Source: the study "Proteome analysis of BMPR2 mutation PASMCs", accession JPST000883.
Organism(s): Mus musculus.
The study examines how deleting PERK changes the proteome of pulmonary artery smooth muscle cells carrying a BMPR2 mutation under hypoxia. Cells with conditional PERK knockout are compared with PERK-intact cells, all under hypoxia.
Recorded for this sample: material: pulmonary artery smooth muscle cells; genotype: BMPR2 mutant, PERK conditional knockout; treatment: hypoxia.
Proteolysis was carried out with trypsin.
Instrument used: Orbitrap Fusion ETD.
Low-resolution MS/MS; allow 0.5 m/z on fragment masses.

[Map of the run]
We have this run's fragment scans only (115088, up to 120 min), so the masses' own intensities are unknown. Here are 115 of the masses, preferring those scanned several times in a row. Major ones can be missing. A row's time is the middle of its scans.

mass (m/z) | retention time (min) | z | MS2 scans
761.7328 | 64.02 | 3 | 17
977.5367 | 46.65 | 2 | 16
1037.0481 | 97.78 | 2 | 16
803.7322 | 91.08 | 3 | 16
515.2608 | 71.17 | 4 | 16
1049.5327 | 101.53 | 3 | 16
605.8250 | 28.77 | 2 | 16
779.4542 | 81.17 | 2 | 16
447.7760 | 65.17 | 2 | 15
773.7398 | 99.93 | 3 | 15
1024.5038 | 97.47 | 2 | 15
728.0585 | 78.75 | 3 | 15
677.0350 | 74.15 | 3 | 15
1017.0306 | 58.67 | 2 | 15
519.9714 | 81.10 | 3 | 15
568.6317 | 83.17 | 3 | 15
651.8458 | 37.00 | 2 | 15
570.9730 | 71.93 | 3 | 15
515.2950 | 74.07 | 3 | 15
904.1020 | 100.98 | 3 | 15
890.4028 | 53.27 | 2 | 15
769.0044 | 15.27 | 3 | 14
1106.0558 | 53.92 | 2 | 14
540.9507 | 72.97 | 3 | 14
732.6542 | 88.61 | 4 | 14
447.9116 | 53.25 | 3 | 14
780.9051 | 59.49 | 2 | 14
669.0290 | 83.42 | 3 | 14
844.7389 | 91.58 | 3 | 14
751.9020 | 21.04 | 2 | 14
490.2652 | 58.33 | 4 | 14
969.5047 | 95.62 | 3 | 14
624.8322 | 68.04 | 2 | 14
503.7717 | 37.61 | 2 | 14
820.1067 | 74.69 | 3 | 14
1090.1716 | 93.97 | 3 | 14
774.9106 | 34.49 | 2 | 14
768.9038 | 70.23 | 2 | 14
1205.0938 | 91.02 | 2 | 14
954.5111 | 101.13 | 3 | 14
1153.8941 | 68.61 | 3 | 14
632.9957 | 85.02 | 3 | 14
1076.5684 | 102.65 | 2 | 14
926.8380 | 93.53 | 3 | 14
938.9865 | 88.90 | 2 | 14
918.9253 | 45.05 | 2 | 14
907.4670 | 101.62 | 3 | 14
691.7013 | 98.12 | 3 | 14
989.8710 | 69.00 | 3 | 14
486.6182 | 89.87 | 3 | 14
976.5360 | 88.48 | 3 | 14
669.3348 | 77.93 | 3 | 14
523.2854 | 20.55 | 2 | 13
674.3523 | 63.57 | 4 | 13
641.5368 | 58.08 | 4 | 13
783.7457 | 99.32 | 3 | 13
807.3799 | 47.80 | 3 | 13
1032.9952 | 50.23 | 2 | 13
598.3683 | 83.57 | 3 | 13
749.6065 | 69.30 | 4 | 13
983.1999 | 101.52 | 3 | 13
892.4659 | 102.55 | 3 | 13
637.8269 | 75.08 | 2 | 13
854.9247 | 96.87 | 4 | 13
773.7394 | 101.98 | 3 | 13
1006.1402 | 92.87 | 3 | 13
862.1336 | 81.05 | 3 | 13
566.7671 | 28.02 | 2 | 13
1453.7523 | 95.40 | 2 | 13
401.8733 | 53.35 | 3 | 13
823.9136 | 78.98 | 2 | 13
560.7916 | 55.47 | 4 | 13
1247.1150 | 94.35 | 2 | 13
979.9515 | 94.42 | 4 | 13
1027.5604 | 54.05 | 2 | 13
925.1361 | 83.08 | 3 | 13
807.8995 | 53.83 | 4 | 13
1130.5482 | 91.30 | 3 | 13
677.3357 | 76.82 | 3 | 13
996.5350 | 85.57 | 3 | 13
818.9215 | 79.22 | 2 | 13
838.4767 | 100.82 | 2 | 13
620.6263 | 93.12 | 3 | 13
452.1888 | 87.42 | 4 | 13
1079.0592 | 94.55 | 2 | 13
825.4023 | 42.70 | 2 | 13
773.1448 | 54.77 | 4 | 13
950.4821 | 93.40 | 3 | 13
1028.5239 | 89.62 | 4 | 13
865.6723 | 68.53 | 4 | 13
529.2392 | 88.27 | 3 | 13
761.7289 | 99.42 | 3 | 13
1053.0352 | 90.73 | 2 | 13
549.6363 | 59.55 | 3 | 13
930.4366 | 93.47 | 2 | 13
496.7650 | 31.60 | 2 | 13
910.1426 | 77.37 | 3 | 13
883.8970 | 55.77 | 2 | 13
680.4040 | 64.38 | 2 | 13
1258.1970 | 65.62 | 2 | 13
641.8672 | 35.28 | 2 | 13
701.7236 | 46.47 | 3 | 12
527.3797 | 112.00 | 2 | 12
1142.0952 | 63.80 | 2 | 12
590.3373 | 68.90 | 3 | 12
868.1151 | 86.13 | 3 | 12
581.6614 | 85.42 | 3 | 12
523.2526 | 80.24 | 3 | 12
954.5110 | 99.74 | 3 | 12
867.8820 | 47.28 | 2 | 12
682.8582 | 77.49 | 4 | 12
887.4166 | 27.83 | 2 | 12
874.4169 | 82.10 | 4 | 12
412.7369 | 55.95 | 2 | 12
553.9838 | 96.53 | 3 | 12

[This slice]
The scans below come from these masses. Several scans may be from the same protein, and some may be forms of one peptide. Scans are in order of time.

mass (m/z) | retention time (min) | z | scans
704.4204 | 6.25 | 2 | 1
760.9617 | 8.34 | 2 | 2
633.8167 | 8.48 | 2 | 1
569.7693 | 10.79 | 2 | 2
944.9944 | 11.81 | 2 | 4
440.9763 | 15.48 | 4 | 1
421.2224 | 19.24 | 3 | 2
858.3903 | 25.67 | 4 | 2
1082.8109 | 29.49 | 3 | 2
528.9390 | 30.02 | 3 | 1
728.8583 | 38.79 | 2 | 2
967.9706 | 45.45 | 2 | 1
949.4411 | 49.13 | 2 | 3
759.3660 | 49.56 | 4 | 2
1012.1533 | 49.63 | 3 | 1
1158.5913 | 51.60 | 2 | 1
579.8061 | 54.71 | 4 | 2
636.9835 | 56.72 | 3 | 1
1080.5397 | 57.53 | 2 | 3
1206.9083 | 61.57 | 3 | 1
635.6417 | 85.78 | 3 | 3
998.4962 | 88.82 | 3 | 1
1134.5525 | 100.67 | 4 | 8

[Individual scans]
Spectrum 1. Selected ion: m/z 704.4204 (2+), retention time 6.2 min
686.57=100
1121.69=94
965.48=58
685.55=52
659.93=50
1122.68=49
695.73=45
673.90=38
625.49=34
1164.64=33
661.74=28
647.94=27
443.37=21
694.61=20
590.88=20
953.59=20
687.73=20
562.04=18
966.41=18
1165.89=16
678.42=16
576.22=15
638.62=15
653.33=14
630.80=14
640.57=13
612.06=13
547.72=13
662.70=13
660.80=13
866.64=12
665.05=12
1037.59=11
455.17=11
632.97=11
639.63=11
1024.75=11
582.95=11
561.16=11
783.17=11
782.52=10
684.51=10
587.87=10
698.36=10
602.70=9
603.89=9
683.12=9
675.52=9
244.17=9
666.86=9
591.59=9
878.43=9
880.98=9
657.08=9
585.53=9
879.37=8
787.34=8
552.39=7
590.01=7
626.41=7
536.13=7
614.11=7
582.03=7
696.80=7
Sequence: SAKPAPAKVDAKPK (secure, 99%)
Source protein: Non-histone chromosomal protein HMG-14 (Hmgn1, P18608)
Peak identities: y2 244.17; y4 443.37; y9 953.59; y10 1024.75; y11 1121.69; y12++ 625.49; b5 455.17; b6 552.39; b10 965.48; b12 1164.64; p-H2O++ 695.73; b10 M+1 966.41; y11 M+1 1122.68

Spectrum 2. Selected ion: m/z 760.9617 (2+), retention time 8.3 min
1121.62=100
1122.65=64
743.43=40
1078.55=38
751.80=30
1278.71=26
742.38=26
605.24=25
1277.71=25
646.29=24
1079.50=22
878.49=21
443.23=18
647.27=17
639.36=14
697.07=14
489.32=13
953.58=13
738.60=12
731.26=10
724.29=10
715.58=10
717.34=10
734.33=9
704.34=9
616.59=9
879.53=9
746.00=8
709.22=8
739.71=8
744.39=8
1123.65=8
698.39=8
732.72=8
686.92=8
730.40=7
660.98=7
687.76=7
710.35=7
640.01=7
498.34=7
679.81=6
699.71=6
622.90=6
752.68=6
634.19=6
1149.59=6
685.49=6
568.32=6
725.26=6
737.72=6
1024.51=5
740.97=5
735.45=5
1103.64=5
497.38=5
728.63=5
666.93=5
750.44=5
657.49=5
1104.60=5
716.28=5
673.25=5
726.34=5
Against scan 1, this peptide measures about 113.08 Da heavier. The peaks in common include that scan's y4, y9, y10 and y11. Shifted by that mass: that scan's b5 to 568.32 (b6 here), b10 to 1078.55 (b11 here), b12 to 1277.71 (b13 here).
Sequence: LSAKPAPAKVDAKPK (secure, 99%)
Source protein: Non-histone chromosomal protein HMG-14 (Hmgn1, P18608)
Peak identities: y4 443.23; y6 657.49; y9 953.58; y10 1024.51; y11 1121.62; y13++ 660.98; y14++ 704.34; b5 497.38; b6 568.32; b11 1078.55; b12 1149.59; b13 1277.71; y11-H2O 1103.64; y6-H2O or b13++ 639.36; p-H2O++ 751.80; b11 M+1 1079.50; y11 M+1 1122.65

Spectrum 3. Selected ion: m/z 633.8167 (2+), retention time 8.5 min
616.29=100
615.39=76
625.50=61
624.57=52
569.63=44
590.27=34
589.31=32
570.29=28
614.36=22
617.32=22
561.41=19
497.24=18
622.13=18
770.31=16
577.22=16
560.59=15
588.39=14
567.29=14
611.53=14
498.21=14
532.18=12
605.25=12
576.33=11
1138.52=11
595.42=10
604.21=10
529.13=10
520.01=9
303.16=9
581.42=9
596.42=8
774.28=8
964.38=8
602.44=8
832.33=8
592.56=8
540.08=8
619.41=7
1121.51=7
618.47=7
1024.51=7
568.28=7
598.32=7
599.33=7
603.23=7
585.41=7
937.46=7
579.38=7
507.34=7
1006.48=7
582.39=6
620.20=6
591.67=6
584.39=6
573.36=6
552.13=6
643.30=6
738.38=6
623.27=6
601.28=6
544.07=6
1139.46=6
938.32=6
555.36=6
Sequence: KNSYMNPERK (secure, 99%)
Source protein: Neprilysin (Mme, Q61391)
Peak identities: y2 303.16; y4 529.13; y5 643.30; y6 774.28; y7 937.46; y8 1024.51; y9 1138.52; y9++ 569.63; b6 738.38; b8 964.38; y8-H2O 1006.48; y9-NH3 1121.51; p-H2O++ 624.57; y9 M+1 1139.46

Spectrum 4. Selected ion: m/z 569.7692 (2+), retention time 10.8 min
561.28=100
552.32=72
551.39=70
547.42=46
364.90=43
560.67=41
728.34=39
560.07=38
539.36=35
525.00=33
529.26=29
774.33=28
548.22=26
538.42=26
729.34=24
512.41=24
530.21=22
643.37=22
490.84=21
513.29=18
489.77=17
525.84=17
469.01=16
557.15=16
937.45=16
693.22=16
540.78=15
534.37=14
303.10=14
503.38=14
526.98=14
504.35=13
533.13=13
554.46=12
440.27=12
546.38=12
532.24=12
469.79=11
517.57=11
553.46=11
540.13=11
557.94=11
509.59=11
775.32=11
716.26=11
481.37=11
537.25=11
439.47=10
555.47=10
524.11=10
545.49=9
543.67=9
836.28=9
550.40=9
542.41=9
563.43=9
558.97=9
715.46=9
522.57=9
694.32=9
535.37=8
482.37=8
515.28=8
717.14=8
Against scan 3, this peptide measures about 128.10 Da lighter. Shared peaks include that scan's y2, y4, y5, y6 and y7. Moved by the same mass: that scan's b8 to 836.28 (b7 here).
Sequence: NSYMNPERK (secure, 99%)
Source protein: Neprilysin (Mme, Q61391)
Peak identities: y2 303.10; y4 529.26; y5 643.37; y6 774.33; y7 937.45; b7 836.28; p-H2O++ 560.67; y6 M+1 775.32

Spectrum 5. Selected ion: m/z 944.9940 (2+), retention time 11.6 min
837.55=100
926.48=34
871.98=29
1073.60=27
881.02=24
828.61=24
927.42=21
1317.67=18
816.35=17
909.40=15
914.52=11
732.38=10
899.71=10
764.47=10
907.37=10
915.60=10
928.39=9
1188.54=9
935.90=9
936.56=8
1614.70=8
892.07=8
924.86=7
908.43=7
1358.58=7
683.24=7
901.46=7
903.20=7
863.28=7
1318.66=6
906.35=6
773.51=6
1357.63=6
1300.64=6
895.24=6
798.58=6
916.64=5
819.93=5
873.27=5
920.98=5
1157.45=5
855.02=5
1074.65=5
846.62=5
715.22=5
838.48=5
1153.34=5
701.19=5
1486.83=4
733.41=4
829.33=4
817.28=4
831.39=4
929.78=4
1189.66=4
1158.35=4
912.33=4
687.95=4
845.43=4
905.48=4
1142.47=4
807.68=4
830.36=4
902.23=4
Sequence: SKPMKEDNNLSLQEKK (secure, 99%)
Source protein: Ras GTPase-activating-like protein IQGAP1 (Iqgap1, Q9JKF1)
Peak identities: y6 732.38; y7 845.43; y9 1073.60; y10 1188.54; y11 1317.67; y14++ 837.55; y15++ 901.46; b6 701.19; b7 816.35; b10 1157.45; b12 1357.63; b14 1614.70; b15++ 871.98; y11-NH3 1300.64; b6-H2O 683.24; b8-H2O 912.33; p-H2O++ 935.90; y6 M+1 733.41; b7 M+1 817.28; y9 M+1 1074.65; b10 M+1 1158.35; y10 M+1 1189.66; y11 M+1 1318.66

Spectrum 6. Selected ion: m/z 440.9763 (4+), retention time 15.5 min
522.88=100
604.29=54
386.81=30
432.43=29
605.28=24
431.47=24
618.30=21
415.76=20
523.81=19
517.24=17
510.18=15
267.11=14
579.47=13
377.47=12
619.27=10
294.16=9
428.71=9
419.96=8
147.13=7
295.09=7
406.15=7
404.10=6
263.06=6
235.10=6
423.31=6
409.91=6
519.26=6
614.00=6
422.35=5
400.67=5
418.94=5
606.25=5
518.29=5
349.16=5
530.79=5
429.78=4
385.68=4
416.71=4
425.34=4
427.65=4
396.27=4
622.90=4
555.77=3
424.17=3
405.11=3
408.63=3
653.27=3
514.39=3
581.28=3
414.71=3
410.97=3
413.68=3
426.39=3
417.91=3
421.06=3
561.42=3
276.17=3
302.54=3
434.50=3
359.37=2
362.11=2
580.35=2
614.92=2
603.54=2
Sequence: SKPMKEDNNLSLQEK (secure, 99%)
Source protein: Ras GTPase-activating-like protein IQGAP1 (Iqgap1, Q9JKF1)
Peak identities: y1 147.13; y2 276.17; y3 404.10; y4 517.24; y5 604.29; b9++ 522.88; b10++ 579.47; b10+++ 386.81; b11+++ 415.76; y4 M+1 518.29; y5 M+1 605.28

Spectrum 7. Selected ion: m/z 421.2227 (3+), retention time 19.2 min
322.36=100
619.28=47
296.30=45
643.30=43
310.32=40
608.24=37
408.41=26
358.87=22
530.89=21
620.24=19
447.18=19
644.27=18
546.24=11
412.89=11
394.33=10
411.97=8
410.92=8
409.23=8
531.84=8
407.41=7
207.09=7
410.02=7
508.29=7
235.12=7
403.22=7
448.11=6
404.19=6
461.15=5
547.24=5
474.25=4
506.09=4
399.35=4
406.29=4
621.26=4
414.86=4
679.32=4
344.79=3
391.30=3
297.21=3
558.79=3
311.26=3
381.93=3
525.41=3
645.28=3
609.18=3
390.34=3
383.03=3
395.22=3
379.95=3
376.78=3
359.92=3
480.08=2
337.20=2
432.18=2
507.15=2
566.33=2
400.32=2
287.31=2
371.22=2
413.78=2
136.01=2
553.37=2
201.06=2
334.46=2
Sequence: GYREIPVGNEK (probable, 95%)
Source protein: Cathepsin K (Ctsk, P55097)
Peak identities: y4 447.18; y5 546.24; y6 643.30; y6++ 322.36; b5 619.28; b5++ 310.32; b6++ 358.87; b7++ 408.41; immonium Y 136.01; y4 M+1 448.11; y5 M+1 547.24; b5 M+1 620.24; y6 M+1 644.27

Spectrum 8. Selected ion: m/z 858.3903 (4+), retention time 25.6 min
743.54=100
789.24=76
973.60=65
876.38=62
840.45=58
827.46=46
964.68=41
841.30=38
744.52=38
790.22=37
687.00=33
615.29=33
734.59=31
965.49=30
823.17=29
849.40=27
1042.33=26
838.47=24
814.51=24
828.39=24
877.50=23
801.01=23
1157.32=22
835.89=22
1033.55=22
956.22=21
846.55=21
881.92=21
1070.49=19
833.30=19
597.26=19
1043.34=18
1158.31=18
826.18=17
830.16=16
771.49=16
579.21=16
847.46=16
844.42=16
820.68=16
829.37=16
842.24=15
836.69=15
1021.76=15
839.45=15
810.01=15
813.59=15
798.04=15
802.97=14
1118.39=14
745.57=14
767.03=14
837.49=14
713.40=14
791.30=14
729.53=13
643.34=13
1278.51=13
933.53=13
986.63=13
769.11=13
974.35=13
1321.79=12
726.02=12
Sequence: GKQADVADQQTTELPAENGETENQSPASEEEK (uncertain, 60%)
Source protein: Non-histone chromosomal protein HMG-14 (Hmgn1, P18608), if the peptide is right
Peak identities: y7 789.24; y8 876.38; y10 1118.39; y18++ 973.60; b13++ 687.00; b14++ 743.54; b16++ 827.46; b20++ 1042.33; b22++ 1157.32; b25++ 1321.79; y7 M+1 790.22; y8 M+1 877.50

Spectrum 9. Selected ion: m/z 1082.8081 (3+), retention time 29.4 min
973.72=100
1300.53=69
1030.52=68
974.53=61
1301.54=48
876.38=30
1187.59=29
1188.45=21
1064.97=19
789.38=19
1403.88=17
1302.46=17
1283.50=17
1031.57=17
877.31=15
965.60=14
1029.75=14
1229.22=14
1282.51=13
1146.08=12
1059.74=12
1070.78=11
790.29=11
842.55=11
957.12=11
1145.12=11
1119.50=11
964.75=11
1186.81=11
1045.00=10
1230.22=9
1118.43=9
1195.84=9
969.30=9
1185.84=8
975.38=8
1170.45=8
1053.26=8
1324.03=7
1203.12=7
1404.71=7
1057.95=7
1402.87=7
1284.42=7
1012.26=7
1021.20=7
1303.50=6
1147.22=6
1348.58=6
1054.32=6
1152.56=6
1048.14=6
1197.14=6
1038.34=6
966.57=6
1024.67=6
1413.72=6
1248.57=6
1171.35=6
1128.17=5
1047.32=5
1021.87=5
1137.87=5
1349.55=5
Sequence: QADVADQQTTELPAEN(+0.98)GETENQSPASEEEK (uncertain, 50%); QADVADQQTTELPAENGETEN(+0.98)QSPASEEEK (outside chance, 15%); QADVADQQTTELPAENGETENQ(+0.98)SPASEEEK (outside chance, 10%); QADVADQQ(+0.98)TTELPAENGETENQSPASEEEK (outside chance, 5%)
The doubt is over which residue is modified.
Source protein: Non-histone chromosomal protein HMG-14 (Hmgn1, P18608), if the peptide is right
Peak identities for the first candidate: y7 789.38; y8 876.38; y10 1118.43; y12 1348.58; y18++ 973.72; y19++ 1030.52; y24++ 1324.03; b11 1187.59; b12 1300.53; b20++ 1064.97; b11-NH3 1170.45; b12-H2O 1282.51; b12-NH3 1283.50; y7 M+1 790.29; y8 M+1 877.31; b11-NH3 M+1 1171.35; b11 M+1 1188.45; b12-NH3 M+1 1284.42; b12 M+1 1301.54; y12 M+1 1349.55

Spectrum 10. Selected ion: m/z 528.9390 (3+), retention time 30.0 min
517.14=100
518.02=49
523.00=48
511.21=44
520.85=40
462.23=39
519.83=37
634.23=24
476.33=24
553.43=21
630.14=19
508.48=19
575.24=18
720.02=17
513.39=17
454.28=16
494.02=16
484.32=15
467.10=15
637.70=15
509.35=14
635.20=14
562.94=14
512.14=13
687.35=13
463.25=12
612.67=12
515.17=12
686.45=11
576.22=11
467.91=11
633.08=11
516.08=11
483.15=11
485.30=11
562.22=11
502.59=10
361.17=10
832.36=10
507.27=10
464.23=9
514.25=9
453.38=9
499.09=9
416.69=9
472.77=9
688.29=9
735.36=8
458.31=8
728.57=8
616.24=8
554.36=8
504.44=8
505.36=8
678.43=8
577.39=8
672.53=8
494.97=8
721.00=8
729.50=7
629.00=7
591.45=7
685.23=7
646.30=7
Sequence: KALYGTTSETATWR (probable, 90%)
Source protein: Neprilysin (Mme, Q61391)
Peak identities: y2 361.17; y3 462.23; b7 735.36; b11++ 562.22; y5-H2O or b6-H2O 616.24; y5 or b6 634.23; p-H2O+++ 523.00; y3 M+1 463.25

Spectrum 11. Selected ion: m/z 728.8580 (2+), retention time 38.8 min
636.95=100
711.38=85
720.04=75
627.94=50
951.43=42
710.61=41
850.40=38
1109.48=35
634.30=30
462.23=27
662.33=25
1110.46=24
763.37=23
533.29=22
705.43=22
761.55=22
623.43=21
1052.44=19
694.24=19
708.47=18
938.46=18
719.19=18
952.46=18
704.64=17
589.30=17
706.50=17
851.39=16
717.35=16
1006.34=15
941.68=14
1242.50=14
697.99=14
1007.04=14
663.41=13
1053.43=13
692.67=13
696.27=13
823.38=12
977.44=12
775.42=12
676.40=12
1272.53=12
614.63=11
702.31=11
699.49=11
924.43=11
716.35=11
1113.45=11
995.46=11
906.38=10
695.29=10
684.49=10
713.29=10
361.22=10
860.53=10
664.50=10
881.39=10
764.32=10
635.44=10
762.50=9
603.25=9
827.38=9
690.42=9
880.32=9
Sequence: ALYGTTSETATWR (secure, 99%)
Source protein: Neprilysin (Mme, Q61391)
Peak identities: y2 361.22; y3 462.23; y4 533.29; y5 634.30; y6 763.37; y7 850.40; y8 951.43; y9 1052.44; y10 1109.48; y11 1272.53; y11++ 636.95; b7 694.24; b8 823.38; b9 924.43; b10 995.46; y11-H2O++ 627.94; b6-H2O 589.30; b7-H2O 676.40; b9-H2O 906.38; b10-H2O 977.44; p-H2O++ 720.04; y5 M+1 635.44; b7 M+1 695.29; y6 M+1 764.32; y7 M+1 851.39; y8 M+1 952.46; y9 M+1 1053.43; y10 M+1 1110.46

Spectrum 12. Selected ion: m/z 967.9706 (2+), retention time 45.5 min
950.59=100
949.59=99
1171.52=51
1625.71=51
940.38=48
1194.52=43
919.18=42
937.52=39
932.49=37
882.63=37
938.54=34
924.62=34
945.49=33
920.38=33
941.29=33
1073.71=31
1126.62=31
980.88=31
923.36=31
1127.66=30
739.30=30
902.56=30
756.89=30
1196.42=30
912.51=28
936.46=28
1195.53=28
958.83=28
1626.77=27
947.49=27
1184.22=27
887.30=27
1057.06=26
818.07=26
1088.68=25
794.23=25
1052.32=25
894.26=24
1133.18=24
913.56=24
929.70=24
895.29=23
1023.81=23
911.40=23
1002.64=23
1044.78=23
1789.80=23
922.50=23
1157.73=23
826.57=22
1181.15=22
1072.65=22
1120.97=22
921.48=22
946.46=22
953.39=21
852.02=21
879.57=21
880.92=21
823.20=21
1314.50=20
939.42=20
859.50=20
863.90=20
Sequence: LGLPSRDYYEC(+57.02)TGIYK (secure, 99%)
Source protein: Neprilysin (Mme, Q61391)
Peak identities: y9 1196.42; y13++ 826.57; y15++ 911.40; b7 739.30; b10 1194.52; b14 1625.71; b8 or y15-H2O++ 902.56; p-H2O++ 958.83; b10 M+1 1195.53; b14 M+1 1626.77

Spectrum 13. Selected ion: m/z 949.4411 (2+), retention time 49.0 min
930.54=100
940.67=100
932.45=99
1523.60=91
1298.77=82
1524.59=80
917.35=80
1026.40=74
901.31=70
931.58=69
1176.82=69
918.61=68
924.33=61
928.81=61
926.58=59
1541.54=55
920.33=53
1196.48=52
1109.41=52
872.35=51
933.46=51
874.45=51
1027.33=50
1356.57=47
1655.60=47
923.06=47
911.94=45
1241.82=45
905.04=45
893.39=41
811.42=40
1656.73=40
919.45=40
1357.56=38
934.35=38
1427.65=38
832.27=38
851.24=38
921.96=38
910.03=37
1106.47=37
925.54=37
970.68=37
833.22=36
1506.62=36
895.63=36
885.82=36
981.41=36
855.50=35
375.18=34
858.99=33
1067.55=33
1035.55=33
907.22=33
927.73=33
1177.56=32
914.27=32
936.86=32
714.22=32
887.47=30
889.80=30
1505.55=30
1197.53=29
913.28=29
Sequence: NKNNAC(+57.02)GITNMASFPKM (secure, 99%)
Source protein: Cathepsin K (Ctsk, P55097)
Peak identities: y3 375.18; y7 811.42; y9 1026.40; y11 1196.48; y12 1356.57; y13 1427.65; y13++ 714.22; y14 1541.54; y15 1655.60; b8 872.35; b14 1523.60; b14-H2O 1505.55; p-H2O++ 940.67; y9 M+1 1027.33; y11 M+1 1197.53; y12 M+1 1357.56; b14 M+1 1524.59; y15 M+1 1656.73

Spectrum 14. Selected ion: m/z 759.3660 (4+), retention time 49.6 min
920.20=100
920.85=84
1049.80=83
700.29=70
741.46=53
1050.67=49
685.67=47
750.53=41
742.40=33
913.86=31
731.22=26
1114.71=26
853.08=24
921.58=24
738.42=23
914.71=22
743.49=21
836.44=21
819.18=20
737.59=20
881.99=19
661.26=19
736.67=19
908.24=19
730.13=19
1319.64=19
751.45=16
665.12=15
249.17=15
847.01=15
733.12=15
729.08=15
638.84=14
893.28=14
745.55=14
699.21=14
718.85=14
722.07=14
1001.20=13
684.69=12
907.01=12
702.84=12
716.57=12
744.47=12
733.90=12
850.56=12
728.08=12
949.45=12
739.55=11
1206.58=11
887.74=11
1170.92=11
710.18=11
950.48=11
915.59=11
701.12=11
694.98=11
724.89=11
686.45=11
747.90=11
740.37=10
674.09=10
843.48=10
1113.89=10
Sequence: YIDSTDLEPSTLQEEPVRYHEAWQK (secure, 99%)
Source protein: CTP synthase 1 (Ctps1, P70698)
Peak identities: y5 661.26; y11++ 722.07; y13++ 850.56; y14++ 907.01; y15+++ 638.84; y16++ 1001.20; y17++ 1049.80; y17+++ 700.29; y19++ 1170.92; y20+++ 819.18; y22+++ 881.99; y23+++ 920.20; b23+++ 920.85; a2 249.17

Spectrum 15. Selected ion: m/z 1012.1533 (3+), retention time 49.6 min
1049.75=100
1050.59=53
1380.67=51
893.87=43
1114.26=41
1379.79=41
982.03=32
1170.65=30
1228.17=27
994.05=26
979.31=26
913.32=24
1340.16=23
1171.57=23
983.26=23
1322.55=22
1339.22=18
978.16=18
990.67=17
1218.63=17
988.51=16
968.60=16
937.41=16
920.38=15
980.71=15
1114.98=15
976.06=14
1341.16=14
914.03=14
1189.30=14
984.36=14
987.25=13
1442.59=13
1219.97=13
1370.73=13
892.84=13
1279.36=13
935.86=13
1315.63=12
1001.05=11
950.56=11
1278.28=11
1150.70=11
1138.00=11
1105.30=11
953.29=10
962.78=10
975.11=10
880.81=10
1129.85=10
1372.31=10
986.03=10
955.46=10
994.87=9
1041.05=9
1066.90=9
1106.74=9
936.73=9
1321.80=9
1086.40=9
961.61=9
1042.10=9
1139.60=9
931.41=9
Same neutral mass as scan 14, at another charge and at about the same time. Recurring here: that scan's y16++, y17++ and y19++.
Sequence: YIDSTDLEPSTLQEEPVRYHEAWQK (probable, 90%)
Source protein: CTP synthase 1 (Ctps1, P70698)
Peak identities: y7 961.61; y11 1442.59; y16++ 1001.05; y17++ 1049.75; y18++ 1114.26; y19++ 1170.65; y20++ 1228.17; y23++ 1379.79; b8 937.41; b23++ 1380.67

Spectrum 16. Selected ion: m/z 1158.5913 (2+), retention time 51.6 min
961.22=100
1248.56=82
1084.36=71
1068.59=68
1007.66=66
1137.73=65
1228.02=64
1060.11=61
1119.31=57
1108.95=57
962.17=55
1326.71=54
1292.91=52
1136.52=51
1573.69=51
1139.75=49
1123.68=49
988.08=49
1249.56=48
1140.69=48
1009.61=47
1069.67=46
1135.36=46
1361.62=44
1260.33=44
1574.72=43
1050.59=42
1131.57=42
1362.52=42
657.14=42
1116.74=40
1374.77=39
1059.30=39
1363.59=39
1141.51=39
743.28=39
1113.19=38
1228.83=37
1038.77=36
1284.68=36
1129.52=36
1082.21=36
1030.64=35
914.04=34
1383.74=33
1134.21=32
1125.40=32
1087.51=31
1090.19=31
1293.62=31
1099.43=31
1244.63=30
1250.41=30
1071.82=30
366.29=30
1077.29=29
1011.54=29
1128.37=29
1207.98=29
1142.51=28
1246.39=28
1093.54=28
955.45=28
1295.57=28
Sequence: RAIETYQEAADLPDAPTDLVK (uncertain, 60%)
Source protein: Aspartyl/asparaginyl beta-hydroxylase (Asph, Q8BSY0), if the peptide is right
Peak identities: y7 743.28; y9 955.45; y10 1068.59; b11 1248.56; b12 1361.62; b14 1573.69; y20-H2O++ 1071.82; y10 M+1 1069.67; b11 M+1 1249.56; b12 M+1 1362.52; b14 M+1 1574.72

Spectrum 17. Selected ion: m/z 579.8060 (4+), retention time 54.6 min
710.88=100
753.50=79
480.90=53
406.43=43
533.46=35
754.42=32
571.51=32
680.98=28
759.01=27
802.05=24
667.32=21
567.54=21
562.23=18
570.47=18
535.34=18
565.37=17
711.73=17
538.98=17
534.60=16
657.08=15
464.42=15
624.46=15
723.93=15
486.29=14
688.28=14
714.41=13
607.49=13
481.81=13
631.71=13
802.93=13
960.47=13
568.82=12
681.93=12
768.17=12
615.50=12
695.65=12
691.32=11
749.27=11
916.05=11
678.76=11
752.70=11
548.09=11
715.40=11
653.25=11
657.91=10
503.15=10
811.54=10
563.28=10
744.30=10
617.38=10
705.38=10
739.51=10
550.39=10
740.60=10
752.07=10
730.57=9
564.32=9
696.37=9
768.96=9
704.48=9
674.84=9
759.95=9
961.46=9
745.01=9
Sequence: ARDDYKTLINAEDPPMIVVR (secure, 99%)
Source protein: Ras GTPase-activating-like protein IQGAP1 (Iqgap1, Q9JKF1)
Peak identities: y4 486.29; y5 617.38; y6 714.41; y7 811.54; y7++ 406.43; b9++ 538.98; b13++ 753.50; b14++ 802.05; b16++ 916.05; b6 or y19+++ 749.27

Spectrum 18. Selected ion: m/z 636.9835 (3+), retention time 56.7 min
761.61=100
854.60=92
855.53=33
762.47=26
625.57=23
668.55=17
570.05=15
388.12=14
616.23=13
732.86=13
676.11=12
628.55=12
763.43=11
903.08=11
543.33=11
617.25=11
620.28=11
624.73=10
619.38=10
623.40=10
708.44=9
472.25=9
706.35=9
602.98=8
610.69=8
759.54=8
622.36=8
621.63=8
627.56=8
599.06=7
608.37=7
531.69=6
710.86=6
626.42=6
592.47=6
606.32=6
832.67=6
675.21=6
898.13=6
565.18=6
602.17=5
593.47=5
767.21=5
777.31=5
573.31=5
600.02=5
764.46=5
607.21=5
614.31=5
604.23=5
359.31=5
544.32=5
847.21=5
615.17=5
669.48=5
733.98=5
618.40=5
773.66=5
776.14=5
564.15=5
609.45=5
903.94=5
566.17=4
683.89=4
Sequence: NSWGESWGNKGYALLAR (secure, 99%)
Source protein: Cathepsin K (Ctsk, P55097)
Peak identities: y4 472.25; y5 543.33; y6 706.35; y7 763.43; y11++ 624.73; y12++ 668.55; y13++ 732.86; y14++ 761.61; y15++ 854.60; y15+++ 570.05; b3 388.12; b7 847.21; y5 M+1 544.32; y7 M+1 764.46

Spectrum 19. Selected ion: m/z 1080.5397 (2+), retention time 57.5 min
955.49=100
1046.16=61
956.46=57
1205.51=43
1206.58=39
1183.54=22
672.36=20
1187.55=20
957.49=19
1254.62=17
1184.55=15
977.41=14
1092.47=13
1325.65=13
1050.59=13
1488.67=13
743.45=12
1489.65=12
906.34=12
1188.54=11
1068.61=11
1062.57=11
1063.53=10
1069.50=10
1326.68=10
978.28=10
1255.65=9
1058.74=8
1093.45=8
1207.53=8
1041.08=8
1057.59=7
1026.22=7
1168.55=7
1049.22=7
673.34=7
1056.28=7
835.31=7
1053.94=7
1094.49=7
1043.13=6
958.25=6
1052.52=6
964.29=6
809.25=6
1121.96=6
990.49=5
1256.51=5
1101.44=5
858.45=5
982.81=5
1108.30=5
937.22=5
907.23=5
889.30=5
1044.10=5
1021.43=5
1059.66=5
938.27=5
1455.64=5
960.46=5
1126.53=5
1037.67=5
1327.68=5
Sequence: AIETYQEAADLPDAPTDLVK (probable, 90%)
Source protein: Aspartyl/asparaginyl beta-hydroxylase (Asph, Q8BSY0)
Peak identities: y6 672.36; y7 743.45; y8 858.45; y9 955.49; y10 1068.61; y11 1183.54; y12 1254.62; y13 1325.65; b7 835.31; b8 906.34; b9 977.41; b10 1092.47; b11 1205.51; b14 1488.67; y10-H2O 1050.59; b8-NH3 889.30; b9-NH3 960.46; b11-H2O 1187.55; y6 M+1 673.34; b8 M+1 907.23; y9 M+1 956.46; b9 M+1 978.28; b10 M+1 1093.45; y11 M+1 1184.55; b11 M+1 1206.58; y12 M+1 1255.65; y13 M+1 1326.68; b14 M+1 1489.65

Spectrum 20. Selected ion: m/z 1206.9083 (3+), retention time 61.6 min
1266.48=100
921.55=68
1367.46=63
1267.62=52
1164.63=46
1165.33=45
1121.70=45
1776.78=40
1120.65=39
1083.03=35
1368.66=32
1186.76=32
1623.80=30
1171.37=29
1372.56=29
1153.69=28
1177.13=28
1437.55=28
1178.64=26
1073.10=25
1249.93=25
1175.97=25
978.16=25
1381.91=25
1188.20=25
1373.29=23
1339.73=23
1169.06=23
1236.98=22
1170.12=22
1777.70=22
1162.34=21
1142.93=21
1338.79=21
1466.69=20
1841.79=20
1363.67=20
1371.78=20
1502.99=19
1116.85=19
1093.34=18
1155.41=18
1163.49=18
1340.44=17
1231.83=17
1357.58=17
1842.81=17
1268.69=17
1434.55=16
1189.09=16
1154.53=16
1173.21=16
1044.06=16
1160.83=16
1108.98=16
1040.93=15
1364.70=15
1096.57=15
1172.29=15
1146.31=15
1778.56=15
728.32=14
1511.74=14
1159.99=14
Sequence: SWVNQMESQTGEASKLPYDVTPEQALSHEEVK picked at isotope +1 (uncertain, 60%); SWVNQMESQ(+0.98)TGEASKLPYDVTPEQALSHEEVK (outside chance, 15%)
Either deamidation, or the instrument picked a heavier isotope.
Source protein: Ras GTPase-activating-like protein IQGAP1 (Iqgap1, Q9JKF1), if the peptide is right
Peak identities for the first candidate: y6 728.32; y11 1266.48; y12 1367.46; y13 1466.69; y16 1841.79; y16++ 921.55; y17++ 978.16; y20++ 1120.65; y25++ 1372.56; b16 1776.78; y11 M+1 1267.62; b16 M+1 1777.70; y16 M+1 1842.81

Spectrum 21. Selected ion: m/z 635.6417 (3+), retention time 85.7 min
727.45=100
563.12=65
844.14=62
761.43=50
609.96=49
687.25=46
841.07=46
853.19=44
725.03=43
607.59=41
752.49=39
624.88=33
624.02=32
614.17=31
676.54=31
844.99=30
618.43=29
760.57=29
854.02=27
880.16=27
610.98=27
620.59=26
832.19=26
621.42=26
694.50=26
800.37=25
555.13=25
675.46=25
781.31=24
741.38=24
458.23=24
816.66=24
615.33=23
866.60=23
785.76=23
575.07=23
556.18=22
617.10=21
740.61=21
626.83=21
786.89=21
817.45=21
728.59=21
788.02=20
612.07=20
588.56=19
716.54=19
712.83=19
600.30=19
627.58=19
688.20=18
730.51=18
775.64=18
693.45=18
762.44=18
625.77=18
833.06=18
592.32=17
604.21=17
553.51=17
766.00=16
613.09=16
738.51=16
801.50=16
Sequence: LSPEEMLDTQWELWK (uncertain, 55%)
Source protein: Cathepsin K (Ctsk, P55097), if the peptide is right
Peak identities: y5 761.43; y8++ 553.51; y9++ 609.96; y10++ 675.46; y13++ 853.19; b6 687.25; b7 800.37; b8++ 458.23; b12++ 730.51; b14++ 880.16; b6 M+1 688.20; y5 M+1 762.44; b7 M+1 801.50

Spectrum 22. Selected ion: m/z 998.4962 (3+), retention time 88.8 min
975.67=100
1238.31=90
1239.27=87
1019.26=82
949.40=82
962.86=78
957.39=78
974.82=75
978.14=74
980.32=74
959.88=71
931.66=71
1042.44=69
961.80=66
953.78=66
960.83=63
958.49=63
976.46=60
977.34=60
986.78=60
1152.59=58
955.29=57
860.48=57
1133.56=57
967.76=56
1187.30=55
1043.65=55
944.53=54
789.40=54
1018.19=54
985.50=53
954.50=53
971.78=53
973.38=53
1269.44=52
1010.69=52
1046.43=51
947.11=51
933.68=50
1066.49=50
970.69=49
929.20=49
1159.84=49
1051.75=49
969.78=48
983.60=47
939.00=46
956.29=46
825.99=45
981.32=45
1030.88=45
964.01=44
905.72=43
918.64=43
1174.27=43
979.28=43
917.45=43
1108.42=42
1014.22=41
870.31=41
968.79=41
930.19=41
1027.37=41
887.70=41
Sequence: unassigned

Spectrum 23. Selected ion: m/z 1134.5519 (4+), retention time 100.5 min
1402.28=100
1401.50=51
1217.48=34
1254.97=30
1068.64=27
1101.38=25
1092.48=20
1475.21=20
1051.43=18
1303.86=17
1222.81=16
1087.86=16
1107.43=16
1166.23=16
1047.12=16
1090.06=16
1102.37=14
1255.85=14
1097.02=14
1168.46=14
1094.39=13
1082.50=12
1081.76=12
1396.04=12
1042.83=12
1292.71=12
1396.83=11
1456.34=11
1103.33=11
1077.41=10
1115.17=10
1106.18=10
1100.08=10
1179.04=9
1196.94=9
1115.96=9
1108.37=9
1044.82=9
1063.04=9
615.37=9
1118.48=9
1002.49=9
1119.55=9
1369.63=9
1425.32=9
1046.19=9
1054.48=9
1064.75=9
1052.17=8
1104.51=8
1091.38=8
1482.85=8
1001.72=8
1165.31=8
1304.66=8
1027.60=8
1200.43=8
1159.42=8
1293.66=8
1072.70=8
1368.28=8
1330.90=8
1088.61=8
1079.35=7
Sequence: IGYPDDIISNENKLNNEYLELNYREDEYFENIIQNLK (secure, 99%)
Source protein: Neprilysin (Mme, Q61391)
Peak identities: y5 615.37; y9 1118.48; y20++ 1303.86; y21++ 1368.28; y22++ 1425.32; y30+++ 1254.97; y32+++ 1330.90; y34+++ 1401.50; b10 1088.61; b11 1217.48; b18++ 1047.12; b11-NH3 1200.43

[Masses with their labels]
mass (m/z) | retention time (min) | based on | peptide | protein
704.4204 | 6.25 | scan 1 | SAKPAPAKVDAKPK | Hmgn1
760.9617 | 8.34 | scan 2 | LSAKPAPAKVDAKPK | Hmgn1
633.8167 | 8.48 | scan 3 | KNSYMNPERK | Mme
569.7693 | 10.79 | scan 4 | NSYMNPERK | Mme
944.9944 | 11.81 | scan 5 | SKPMKEDNNLSLQEKK | Iqgap1
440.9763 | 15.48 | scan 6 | SKPMKEDNNLSLQEK | Iqgap1
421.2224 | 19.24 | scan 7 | GYREIPVGNEK | Ctsk
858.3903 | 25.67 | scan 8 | GKQADVADQQTTELPAENGETENQSPASEEEK (uncertain) | Hmgn1, if the peptide is right
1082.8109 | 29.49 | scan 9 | QADVADQQTTELPAEN(+0.98)GETENQSPASEEEK (only a guess) | Hmgn1, if the peptide is right
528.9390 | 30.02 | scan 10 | KALYGTTSETATWR | Mme
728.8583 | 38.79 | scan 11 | ALYGTTSETATWR | Mme
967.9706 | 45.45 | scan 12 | LGLPSRDYYEC(+57.02)TGIYK | Mme
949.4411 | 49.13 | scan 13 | NKNNAC(+57.02)GITNMASFPKM | Ctsk
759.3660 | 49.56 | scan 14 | YIDSTDLEPSTLQEEPVRYHEAWQK | Ctps1
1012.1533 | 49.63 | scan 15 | YIDSTDLEPSTLQEEPVRYHEAWQK | Ctps1
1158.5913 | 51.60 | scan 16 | RAIETYQEAADLPDAPTDLVK (uncertain) | Asph, if the peptide is right
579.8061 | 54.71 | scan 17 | ARDDYKTLINAEDPPMIVVR | Iqgap1
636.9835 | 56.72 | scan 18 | NSWGESWGNKGYALLAR | Ctsk
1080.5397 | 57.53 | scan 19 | AIETYQEAADLPDAPTDLVK | Asph
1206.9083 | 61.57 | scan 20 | SWVNQMESQTGEASKLPYDVTPEQALSHEEVK picked at isotope +1 (uncertain) | Iqgap1, if the peptide is right
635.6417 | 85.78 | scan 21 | LSPEEMLDTQWELWK (uncertain) | Ctsk, if the peptide is right
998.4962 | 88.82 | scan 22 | unknown | -
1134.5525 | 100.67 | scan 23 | IGYPDDIISNENKLNNEYLELNYREDEYFENIIQNLK | Mme

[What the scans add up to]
- Scans 1 and 2: 2 peptides of Non-histone chromosomal protein HMG-14 (Hmgn1, P18608). These scans cover residues 23-37 of its 96 residues. Scans 8 and 9 may belong here too.
- Scans 3, 4, 10, 11, 12 and 23: 6 peptides of Neprilysin (Mme, Q61391). These scans cover residues 224-239, 396-409, 480-516 and 737-746 of its 750 residues.
- Scans 5, 6 and 17: 3 peptides of Ras GTPase-activating-like protein IQGAP1 (Iqgap1, Q9JKF1). These scans cover residues 851-870 and 1441-1456 of its 1657 residues. Scan 20 may belong here too.
- Scans 7, 13 and 18: 3 peptides of Cathepsin K (Ctsk, P55097). These scans cover residues 223-233 and 296-329 of its 329 residues. Scan 21 may belong here too.